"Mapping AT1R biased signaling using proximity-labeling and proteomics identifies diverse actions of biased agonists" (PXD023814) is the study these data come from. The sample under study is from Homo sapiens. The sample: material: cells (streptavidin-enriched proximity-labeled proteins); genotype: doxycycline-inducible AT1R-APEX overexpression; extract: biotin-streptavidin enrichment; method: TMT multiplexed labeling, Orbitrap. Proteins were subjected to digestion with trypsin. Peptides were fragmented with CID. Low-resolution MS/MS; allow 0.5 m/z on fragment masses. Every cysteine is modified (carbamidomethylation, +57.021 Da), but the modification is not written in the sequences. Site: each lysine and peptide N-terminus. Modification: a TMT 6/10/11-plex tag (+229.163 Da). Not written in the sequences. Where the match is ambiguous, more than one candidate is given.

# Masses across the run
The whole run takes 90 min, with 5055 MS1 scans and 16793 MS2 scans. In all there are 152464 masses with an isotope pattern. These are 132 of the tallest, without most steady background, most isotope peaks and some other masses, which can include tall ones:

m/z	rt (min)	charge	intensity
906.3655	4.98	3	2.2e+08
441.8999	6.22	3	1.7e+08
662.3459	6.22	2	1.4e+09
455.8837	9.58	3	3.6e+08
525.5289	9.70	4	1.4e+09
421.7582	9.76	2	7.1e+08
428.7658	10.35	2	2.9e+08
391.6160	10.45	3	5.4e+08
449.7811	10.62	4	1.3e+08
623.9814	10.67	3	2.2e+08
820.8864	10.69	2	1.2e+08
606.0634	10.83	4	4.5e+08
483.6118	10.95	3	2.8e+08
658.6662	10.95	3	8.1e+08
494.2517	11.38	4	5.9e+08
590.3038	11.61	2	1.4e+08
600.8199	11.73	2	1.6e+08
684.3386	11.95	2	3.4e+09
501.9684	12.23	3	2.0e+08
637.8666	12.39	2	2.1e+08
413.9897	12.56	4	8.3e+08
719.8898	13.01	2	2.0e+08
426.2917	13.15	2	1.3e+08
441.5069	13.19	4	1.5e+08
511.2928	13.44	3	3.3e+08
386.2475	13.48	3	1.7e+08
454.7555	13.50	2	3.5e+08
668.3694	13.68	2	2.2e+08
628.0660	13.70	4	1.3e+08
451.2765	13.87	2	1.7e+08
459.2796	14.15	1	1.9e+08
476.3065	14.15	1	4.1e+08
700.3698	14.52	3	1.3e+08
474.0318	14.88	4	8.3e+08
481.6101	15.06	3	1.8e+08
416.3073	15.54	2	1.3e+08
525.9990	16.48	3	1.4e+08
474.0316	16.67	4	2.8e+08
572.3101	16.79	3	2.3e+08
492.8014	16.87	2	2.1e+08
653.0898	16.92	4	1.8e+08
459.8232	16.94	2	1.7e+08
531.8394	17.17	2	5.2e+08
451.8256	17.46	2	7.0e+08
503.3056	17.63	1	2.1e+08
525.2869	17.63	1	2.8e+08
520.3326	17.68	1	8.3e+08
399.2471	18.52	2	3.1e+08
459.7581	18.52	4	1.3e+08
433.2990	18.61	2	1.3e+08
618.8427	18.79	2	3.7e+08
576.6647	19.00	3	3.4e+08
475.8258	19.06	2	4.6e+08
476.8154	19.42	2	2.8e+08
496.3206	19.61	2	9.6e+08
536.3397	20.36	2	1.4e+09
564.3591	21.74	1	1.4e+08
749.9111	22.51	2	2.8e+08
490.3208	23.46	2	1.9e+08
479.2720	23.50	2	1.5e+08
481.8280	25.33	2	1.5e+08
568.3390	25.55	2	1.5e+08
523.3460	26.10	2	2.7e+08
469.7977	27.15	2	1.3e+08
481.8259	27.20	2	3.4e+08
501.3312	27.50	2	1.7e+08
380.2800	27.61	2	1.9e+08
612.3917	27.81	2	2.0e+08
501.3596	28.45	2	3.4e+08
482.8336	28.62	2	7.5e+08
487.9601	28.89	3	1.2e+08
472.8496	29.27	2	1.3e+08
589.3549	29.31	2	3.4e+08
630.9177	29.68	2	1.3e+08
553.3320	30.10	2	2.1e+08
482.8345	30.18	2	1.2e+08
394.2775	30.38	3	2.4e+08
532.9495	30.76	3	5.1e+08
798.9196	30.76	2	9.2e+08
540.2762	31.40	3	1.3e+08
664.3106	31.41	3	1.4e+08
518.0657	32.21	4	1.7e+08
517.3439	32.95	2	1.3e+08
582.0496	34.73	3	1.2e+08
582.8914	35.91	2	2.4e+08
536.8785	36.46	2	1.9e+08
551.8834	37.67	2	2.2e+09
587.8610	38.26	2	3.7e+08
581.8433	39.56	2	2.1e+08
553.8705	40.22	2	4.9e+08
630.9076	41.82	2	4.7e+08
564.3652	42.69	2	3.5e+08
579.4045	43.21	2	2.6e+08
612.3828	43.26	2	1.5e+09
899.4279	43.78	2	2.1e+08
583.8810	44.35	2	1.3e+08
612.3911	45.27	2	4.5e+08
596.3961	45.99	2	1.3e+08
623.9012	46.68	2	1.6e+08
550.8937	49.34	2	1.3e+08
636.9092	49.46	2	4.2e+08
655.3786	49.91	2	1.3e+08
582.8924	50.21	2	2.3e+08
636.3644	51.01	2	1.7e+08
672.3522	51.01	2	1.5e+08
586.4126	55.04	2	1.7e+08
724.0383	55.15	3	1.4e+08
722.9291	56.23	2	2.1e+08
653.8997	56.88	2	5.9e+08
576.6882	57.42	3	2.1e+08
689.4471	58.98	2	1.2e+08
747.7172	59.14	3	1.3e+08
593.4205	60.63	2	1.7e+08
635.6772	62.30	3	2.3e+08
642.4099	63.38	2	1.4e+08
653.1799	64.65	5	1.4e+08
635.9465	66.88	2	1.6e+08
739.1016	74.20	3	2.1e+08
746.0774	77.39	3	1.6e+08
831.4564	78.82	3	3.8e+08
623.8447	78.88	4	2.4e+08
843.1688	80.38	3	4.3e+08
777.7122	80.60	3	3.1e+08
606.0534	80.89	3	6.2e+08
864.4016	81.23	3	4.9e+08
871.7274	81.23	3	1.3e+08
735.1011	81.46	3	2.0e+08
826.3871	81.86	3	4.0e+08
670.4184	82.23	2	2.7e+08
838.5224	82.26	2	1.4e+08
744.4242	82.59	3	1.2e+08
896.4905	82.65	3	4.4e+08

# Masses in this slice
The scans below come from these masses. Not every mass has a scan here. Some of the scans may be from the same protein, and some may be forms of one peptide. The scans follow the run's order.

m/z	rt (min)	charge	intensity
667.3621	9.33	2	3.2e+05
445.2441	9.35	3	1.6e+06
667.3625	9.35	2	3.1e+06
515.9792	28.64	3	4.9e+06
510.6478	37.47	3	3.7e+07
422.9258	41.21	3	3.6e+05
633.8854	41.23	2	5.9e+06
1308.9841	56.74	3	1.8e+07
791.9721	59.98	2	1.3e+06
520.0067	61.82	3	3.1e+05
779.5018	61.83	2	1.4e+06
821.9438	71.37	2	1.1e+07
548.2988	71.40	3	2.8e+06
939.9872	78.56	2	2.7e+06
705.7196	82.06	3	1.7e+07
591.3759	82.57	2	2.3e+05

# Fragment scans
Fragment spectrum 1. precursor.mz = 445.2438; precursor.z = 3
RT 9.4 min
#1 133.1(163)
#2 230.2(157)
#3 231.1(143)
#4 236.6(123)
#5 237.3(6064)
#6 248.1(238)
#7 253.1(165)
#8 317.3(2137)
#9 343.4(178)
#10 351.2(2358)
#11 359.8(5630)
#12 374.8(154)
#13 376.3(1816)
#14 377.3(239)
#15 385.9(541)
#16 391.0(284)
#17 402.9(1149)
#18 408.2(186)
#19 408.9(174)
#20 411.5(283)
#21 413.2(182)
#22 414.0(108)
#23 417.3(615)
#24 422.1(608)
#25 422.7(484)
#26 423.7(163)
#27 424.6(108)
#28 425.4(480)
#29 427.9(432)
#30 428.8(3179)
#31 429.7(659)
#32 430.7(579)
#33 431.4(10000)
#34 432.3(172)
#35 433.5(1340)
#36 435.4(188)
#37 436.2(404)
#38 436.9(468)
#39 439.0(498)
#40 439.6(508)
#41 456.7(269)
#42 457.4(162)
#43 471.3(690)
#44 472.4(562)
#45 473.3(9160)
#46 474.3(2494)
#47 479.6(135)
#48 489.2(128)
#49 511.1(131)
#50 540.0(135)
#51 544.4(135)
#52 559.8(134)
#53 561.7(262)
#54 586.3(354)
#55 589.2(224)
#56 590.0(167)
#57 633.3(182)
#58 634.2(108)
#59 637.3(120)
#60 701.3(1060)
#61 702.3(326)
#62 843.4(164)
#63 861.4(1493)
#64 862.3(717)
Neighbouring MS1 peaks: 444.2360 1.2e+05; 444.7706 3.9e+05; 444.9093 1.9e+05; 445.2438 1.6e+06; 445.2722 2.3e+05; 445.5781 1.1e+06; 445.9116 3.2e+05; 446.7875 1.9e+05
Proposed peptide: IQDDCPK 0.99
Protein: Type-1 angiotensin II receptor (AGTR1, P30556)
Labelled peaks: 376.3 = y1 +K | 473.3 = y2 +P | 237.3 = y2^2+ | 317.3 = y3^2+ +C | 471.3 = b2 +IQ | 586.3 = b3 +D | 701.3 = b4 +D | 351.2 = b4^2+ | 861.4 = b5 +C | 431.4 = b5^2+ | 377.3 = y1 isotope | 474.3 = y2 isotope | 702.3 = b4 isotope | 862.3 = b5 isotope

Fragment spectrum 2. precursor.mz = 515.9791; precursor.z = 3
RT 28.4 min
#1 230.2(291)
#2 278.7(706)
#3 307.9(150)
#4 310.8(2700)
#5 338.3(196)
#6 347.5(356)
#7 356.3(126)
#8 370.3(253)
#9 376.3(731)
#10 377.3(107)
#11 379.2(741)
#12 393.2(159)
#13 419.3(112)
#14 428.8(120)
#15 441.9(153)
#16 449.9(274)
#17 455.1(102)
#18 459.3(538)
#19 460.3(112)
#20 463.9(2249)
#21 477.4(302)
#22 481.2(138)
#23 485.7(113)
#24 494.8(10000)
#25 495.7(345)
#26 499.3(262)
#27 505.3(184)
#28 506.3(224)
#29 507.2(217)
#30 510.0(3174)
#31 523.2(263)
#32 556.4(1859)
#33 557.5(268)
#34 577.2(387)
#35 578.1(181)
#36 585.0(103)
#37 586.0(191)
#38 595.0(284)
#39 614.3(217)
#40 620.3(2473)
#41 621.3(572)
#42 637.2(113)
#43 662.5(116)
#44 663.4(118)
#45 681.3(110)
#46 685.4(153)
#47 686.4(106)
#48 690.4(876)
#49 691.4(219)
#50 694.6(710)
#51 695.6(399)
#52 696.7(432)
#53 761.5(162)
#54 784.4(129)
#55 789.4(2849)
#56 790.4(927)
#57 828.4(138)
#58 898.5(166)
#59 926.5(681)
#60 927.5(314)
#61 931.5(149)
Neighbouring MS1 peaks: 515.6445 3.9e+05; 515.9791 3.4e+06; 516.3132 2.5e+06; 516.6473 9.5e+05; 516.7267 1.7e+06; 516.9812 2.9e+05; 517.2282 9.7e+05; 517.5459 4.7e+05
Proposed peptide: YLAIVHPM(ox)K 0.99
Protein: Type-1 angiotensin II receptor (AGTR1, P30556)
Labelled peaks: 376.3 = y1 +K | 523.2 = y2 +M(ox) | 620.3 = y3 +P | 310.8 = y3^2+ | 379.2 = y4^2+ +H | 506.3 = b2 +YL | 690.4 = b4 +AI | 789.4 = b5 +V | 926.5 = b6 +H | 463.9 = b6^2+ | 510.0 = prec-H2O^3+ | 377.3 = y1 isotope | 621.3 = y3 isotope | 691.4 = b4 isotope | 790.4 = b5 isotope | 927.5 = b6 isotope

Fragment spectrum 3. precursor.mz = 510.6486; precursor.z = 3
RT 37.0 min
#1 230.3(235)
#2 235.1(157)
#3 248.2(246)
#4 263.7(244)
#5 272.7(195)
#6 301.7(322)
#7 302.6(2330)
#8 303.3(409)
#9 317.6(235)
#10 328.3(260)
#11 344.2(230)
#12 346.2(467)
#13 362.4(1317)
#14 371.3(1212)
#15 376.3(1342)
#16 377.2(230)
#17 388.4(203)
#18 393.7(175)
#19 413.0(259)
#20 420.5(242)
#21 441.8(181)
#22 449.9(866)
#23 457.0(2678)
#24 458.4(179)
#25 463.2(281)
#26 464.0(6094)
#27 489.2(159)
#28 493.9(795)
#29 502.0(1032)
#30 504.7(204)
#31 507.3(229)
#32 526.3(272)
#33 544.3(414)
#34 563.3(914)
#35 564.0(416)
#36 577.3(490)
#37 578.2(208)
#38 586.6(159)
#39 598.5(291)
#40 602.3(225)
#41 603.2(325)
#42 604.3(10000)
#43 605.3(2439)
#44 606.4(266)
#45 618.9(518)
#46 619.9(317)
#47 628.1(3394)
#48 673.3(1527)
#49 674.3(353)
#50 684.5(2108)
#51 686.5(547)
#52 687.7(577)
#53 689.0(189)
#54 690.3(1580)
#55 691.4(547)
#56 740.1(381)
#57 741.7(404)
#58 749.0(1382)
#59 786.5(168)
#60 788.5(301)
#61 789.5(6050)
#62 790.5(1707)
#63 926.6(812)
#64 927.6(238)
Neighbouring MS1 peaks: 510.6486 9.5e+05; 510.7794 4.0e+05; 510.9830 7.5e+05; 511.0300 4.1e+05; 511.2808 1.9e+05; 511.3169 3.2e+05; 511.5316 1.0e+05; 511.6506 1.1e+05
Compared with scan 2, the neutral mass is about 15.99 Da lighter. Recurring here: that scan's b4, b5, b6, b6^2+ and y1. Moved by the same mass, divided by the ion's charge: scan 2's y2 to 507.3, y3 to 604.3, y3^2+ to 302.6, y4^2+ to 371.3.
Proposed peptide: YLAIVHPMK 0.98
Protein: Type-1 angiotensin II receptor (AGTR1, P30556)
Labelled peaks: 376.3 = y1 +K | 507.3 = y2 +M | 604.3 = y3 +P | 302.6 = y3^2+ | 371.3 = y4^2+ +H | 577.3 = b3 +YLA | 690.3 = b4 +I | 789.5 = b5 +V | 926.6 = b6 +H | 464.0 = b6^2+ | 377.2 = y1 isotope | 578.2 = b3 isotope | 605.3 = y3 isotope | 691.4 = b4 isotope | 790.5 = b5 isotope | 927.6 = b6 isotope

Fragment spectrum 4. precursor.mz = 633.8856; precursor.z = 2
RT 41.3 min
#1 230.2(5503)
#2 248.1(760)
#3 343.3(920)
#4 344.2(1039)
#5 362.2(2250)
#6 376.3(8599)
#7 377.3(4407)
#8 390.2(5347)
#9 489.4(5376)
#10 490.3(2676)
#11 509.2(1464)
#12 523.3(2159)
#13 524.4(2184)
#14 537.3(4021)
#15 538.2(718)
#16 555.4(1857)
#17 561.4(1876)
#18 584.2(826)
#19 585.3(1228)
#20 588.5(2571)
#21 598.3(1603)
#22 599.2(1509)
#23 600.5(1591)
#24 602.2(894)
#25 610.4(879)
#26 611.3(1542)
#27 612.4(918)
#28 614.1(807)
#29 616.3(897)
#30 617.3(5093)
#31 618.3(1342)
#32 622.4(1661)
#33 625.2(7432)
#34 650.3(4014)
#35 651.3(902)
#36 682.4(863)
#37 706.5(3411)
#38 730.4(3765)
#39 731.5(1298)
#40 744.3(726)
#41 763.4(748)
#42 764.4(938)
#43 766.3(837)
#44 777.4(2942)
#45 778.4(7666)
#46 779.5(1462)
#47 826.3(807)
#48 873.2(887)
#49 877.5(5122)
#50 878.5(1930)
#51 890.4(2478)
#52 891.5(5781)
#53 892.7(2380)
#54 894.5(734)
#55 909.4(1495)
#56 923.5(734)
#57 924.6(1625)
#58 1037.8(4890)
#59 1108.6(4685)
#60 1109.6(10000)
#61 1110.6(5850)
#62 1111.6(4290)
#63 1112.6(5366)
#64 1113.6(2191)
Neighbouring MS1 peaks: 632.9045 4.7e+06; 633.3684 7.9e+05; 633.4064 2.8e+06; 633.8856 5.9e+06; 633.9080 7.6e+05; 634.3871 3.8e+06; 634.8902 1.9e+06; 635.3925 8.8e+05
Proposed peptide: FLAGCLK 0.98
Protein: Spindle assembly abnormal protein 6 homolog (SASS6, Q6UVJ0)
Labelled peaks: 376.3 = y1 +K | 489.4 = y2 +L | 706.5 = y4 +GC | 777.4 = y5 +A | 490.3 = b2 +FL | 561.4 = b3 +A | 778.4 = b5 +GC | 891.5 = b6 +L | 625.2 = prec-H2O^2+ | 779.5 = b5 isotope

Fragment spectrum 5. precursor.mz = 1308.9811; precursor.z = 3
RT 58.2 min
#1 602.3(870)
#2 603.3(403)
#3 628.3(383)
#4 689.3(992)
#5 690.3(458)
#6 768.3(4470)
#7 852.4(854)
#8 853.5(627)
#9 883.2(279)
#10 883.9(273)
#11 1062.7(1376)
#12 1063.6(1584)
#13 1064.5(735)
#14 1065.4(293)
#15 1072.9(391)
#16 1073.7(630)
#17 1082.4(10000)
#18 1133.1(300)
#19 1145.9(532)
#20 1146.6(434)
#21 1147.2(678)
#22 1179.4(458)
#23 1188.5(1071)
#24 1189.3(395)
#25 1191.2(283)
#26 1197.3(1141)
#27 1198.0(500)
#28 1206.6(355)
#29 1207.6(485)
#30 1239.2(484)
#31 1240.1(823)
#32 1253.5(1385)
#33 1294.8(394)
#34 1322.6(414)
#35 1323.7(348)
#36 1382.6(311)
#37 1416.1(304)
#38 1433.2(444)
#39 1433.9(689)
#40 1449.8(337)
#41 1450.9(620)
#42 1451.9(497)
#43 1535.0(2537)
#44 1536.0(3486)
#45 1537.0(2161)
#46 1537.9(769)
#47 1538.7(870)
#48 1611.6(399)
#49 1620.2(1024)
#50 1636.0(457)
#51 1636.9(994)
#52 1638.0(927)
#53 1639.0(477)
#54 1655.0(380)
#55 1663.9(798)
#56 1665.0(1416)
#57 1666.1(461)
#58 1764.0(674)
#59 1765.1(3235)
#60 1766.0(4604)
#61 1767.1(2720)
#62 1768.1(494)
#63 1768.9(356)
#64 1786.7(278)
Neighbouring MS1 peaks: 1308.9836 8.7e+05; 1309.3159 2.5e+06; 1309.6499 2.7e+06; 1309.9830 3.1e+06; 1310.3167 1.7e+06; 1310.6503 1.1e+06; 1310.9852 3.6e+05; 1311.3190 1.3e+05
Proposed peptide: QHLEN(deam)DPGSNEDTDIPKGYM(ox)DLMPFINK selected as M+2 0.20; else ALGIQPPSCSREEQGASQHDDRASQDWDVVK 0.05; else QHLENDPGSN(deam)EDTDIPKGYM(ox)DLMPFINK selected as M+2 0.05
Protein: Thioredoxin-like protein 1 (TXNL1, O43396), if the peptide is right
Labelled peaks under the best match: 1206.6 = y8 | 1179.4 = y16^2+ | 1536.0 = y23^2+ | 852.4 = b5 | 1322.6 = b10 | 1538.7 = b23^2+ or a12 | 1323.7 = b10 isotope

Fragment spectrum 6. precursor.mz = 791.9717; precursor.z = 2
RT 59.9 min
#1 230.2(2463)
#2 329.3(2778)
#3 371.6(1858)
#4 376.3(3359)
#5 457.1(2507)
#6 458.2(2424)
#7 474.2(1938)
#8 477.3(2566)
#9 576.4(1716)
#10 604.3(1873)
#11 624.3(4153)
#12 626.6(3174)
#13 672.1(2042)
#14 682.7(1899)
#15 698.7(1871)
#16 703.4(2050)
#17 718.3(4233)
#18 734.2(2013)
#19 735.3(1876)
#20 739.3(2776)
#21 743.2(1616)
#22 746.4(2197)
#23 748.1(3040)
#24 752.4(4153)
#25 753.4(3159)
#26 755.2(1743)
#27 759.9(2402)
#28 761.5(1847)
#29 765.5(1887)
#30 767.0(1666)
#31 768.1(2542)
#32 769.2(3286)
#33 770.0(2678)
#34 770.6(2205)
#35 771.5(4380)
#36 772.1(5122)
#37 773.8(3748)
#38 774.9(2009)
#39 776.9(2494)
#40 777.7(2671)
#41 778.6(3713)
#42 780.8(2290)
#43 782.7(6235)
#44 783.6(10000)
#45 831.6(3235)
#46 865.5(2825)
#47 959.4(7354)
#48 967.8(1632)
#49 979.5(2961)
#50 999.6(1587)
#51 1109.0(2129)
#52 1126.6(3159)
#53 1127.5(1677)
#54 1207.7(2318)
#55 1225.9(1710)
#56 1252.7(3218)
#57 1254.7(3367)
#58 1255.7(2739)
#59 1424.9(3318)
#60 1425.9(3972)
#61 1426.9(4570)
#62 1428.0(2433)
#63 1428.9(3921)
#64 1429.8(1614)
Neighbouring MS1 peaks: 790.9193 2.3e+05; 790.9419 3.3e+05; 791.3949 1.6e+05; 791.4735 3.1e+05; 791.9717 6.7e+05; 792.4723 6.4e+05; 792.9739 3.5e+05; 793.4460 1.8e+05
Proposed peptide: VQFNLQFTK 0.99
Protein: Spindle assembly abnormal protein 6 homolog (SASS6, Q6UVJ0)
Labelled peaks: 376.3 = y1 +K | 477.3 = y2 +T | 624.3 = y3 +F | 752.4 = y4 +Q | 865.5 = y5 +L | 979.5 = y6 +N | 1126.6 = y7 +F | 1254.7 = y8 +Q | 329.3 = b1 +V | 457.1 = b2 +Q | 604.3 = b3 +F | 718.3 = b4 +N | 831.6 = b5 +L | 959.4 = b6 +Q | 1207.7 = b8 +FT | 576.4 = a3 | 782.7 = prec-H2O^2+ | 1127.5 = y7 isotope | 1255.7 = y8 isotope

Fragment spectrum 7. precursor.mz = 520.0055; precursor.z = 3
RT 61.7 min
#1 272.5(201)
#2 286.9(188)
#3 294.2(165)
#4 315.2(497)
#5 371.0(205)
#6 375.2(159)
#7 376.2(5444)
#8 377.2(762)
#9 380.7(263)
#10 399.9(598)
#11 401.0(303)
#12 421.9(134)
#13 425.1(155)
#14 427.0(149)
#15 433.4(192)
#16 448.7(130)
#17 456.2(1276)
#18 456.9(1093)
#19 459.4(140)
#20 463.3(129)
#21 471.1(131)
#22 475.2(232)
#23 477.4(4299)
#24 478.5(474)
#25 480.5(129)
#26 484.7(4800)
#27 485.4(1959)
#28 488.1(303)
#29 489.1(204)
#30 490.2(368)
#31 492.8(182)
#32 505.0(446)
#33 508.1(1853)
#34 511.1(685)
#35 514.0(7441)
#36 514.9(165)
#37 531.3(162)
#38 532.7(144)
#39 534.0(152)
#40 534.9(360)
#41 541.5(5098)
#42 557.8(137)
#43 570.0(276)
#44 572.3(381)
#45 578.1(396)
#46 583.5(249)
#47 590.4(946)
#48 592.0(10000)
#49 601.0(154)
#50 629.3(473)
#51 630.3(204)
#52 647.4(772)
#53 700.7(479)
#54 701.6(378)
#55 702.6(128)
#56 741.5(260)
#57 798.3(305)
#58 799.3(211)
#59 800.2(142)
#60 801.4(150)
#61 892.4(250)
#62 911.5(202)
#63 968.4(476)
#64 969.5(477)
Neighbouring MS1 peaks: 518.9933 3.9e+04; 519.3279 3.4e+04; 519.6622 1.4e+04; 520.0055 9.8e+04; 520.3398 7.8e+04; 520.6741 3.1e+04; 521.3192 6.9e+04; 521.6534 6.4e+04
Proposed peptide: STLPIGLGLTK 0.99
Protein: Type-1 angiotensin II receptor (AGTR1, P30556)
Labelled peaks: 376.2 = y1 +K | 477.4 = y2 +T | 590.4 = y3 +L | 647.4 = y4 +G | 380.7 = y5^2+ +L | 741.5 = b5 | 798.3 = b6 +G | 399.9 = b6^2+ | 911.5 = b7 +L | 456.2 = b7^2+ | 968.4 = b8 +G | 484.7 = b8^2+ | 541.5 = b9^2+ +L | 592.0 = b10^2+ +T | 572.3 = y3-H2O | 629.3 = y4-H2O | 514.0 = prec-H2O^3+ | 377.2 = y1 isotope | 478.5 = y2 isotope

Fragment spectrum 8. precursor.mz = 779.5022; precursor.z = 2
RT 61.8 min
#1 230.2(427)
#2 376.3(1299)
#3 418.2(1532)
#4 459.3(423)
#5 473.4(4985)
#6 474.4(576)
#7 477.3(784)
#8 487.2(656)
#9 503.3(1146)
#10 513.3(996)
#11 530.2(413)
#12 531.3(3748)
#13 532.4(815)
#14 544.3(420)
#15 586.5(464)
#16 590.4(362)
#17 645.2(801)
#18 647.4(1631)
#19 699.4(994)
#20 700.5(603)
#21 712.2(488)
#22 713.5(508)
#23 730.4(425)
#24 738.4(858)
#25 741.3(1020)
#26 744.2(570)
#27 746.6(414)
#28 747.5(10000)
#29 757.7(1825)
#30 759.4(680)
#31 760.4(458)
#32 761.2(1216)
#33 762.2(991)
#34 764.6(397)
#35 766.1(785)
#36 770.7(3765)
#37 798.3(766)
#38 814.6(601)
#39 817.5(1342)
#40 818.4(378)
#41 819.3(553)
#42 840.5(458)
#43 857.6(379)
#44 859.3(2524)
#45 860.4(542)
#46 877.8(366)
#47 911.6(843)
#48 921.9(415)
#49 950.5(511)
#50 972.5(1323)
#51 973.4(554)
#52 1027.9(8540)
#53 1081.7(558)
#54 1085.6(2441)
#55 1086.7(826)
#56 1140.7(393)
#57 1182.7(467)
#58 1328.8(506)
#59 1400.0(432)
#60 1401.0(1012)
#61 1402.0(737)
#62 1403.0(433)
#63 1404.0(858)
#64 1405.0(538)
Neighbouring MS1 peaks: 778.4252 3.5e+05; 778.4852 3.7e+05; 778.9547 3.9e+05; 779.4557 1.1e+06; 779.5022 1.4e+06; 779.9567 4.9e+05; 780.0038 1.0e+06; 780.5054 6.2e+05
Same neutral mass as scan 7, in a different charge state and at about the same time. Recurring here: scan 7's b5, b7, y1, y2, y3 and y4.
Proposed peptide: STLPIGLGLTK 0.99
Protein: Type-1 angiotensin II receptor (AGTR1, P30556)
Labelled peaks: 376.3 = y1 +K | 477.3 = y2 +T | 590.4 = y3 +L | 647.4 = y4 +G | 817.5 = y6 +GL | 1140.7 = y9 +LPI | 418.2 = b2 +ST | 531.3 = b3 +L | 741.3 = b5 +PI | 911.6 = b7 +GL | 1081.7 = b9 +GL | 1182.7 = b10 +T | 459.3 = y2-H2O | 513.3 = b3-H2O | 950.5 = b8-H2O | 503.3 = a3 | 713.5 = a5 | 770.7 = prec-H2O^2+ | 532.4 = b3 isotope | 818.4 = y6 isotope

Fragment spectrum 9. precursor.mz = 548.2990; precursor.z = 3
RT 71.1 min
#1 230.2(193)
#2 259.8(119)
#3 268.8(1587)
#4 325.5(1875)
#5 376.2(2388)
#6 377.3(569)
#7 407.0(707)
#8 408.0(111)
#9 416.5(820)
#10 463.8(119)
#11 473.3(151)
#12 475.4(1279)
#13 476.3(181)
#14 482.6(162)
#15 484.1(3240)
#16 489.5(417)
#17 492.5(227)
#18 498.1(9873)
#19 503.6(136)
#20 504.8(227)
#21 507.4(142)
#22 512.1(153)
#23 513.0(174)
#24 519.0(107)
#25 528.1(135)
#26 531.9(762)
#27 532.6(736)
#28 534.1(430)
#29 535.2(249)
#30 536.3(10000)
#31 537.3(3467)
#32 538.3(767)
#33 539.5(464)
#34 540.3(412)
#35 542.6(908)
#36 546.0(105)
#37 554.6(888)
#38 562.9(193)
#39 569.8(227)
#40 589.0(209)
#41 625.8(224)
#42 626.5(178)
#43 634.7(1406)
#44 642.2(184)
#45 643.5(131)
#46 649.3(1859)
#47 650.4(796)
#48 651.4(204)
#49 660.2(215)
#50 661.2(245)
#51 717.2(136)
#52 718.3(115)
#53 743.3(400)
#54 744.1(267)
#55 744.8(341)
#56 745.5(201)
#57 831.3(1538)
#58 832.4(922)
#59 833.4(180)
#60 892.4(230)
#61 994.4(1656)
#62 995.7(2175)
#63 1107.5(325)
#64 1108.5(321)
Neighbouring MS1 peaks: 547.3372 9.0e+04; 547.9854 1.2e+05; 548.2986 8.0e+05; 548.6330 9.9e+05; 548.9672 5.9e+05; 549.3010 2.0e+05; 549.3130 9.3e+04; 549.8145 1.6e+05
Proposed peptide: WPFGNYLCK 0.99
Protein: Type-1 angiotensin II receptor (AGTR1, P30556)
Labelled peaks: 376.2 = y1 +K | 536.3 = y2 +C | 268.8 = y2^2+ | 649.3 = y3 +L | 325.5 = y3^2+ | 492.5 = y6^2+ +GNY | 660.2 = b3 +WPF | 831.3 = b5 +GN | 416.5 = b5^2+ | 994.4 = b6 +Y | 498.1 = b6^2+ | 1107.5 = b7 +L | 554.6 = b7^2+ | 634.7 = b8^2+ +C | 542.6 = prec-H2O^3+ | 377.3 = y1 isotope | 537.3 = y2 isotope | 650.4 = y3 isotope | 832.4 = b5 isotope

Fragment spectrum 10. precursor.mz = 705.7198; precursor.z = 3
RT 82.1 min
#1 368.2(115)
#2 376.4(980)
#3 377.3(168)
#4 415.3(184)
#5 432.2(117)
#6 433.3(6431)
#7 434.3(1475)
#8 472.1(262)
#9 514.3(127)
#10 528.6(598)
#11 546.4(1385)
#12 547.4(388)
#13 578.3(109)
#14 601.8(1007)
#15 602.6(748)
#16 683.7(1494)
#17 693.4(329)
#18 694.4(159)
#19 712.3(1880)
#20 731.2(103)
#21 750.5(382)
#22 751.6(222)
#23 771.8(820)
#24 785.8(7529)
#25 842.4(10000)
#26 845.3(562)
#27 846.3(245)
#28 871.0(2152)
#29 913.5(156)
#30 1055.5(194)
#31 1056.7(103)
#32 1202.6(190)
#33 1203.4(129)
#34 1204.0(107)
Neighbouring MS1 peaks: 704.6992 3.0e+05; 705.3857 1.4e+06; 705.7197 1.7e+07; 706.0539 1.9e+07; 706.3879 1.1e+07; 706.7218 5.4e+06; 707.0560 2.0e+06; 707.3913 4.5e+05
Proposed peptide: NNCLNPLFYGFLGK 0.99
Protein: Type-1 angiotensin II receptor (AGTR1, P30556)
Labelled peaks: 376.4 = y1 +K | 433.3 = y2 +G | 546.4 = y3 +L | 750.5 = y5 +GF | 913.5 = y6 +Y | 845.3 = b5 | 1055.5 = b7 +PL | 1202.6 = b8 +F | 601.8 = b8^2+ | 683.7 = b9^2+ +Y | 712.3 = b10^2+ +G | 785.8 = b11^2+ +F | 377.3 = y1 isotope | 434.3 = y2 isotope | 547.4 = y3 isotope | 751.6 = y5 isotope | 846.3 = b5 isotope | 1056.7 = b7 isotope

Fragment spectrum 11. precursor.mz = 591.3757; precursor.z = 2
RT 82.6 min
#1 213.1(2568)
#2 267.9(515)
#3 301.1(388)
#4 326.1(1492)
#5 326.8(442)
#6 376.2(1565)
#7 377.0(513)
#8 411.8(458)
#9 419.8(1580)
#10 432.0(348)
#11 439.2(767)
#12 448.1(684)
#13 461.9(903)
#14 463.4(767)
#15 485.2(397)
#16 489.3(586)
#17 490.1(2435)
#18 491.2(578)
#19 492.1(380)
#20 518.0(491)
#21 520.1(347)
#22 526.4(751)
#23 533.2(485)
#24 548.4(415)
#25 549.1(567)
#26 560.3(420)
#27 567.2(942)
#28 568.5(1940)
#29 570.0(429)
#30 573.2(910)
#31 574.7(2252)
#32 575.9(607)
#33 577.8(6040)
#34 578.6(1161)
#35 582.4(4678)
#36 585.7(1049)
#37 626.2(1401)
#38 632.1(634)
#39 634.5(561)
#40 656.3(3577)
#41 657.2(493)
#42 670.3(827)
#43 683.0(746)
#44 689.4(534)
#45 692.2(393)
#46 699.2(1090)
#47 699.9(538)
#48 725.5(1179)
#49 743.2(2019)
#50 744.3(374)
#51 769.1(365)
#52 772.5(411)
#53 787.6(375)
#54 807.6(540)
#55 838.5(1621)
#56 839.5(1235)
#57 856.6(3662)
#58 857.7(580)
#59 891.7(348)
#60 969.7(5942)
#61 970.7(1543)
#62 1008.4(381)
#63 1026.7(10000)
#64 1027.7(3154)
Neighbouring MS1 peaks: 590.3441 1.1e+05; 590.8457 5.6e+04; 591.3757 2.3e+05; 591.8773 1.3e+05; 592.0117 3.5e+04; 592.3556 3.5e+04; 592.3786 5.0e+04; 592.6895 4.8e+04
Proposed peptide: no reliable match

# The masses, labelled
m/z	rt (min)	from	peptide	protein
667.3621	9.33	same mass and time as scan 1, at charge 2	IQDDCPK	AGTR1
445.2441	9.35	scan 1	IQDDCPK	AGTR1
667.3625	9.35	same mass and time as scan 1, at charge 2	IQDDCPK	AGTR1
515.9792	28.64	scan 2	YLAIVHPM(ox)K	AGTR1
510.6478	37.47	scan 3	YLAIVHPMK	AGTR1
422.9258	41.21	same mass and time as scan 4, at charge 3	FLAGCLK	SASS6
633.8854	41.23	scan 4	FLAGCLK	SASS6
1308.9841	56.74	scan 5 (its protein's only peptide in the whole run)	QHLEN(deam)DPGSNEDTDIPKGYM(ox)DLMPFINK selected as M+2 (only a guess)	TXNL1, if the peptide is right (rests on one peptide)
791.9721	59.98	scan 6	VQFNLQFTK	SASS6
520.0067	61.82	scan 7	STLPIGLGLTK	AGTR1
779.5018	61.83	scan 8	STLPIGLGLTK	AGTR1
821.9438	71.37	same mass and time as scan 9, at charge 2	WPFGNYLCK	AGTR1
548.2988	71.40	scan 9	WPFGNYLCK	AGTR1
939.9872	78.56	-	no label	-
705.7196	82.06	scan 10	NNCLNPLFYGFLGK	AGTR1
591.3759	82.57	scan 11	no label	-

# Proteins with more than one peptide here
- Scans 1, 2, 3, 7, 8, 9 and 10: 5 peptides of Type-1 angiotensin II receptor (AGTR1, P30556). These scans cover residues 14-20, 94-102, 127-135, 189-199 and 294-307 of its 359 residues.
- Scans 4 and 6: 2 peptides of Spindle assembly abnormal protein 6 homolog (SASS6, Q6UVJ0). These scans cover residues 152-158 and 559-567 of its 657 residues.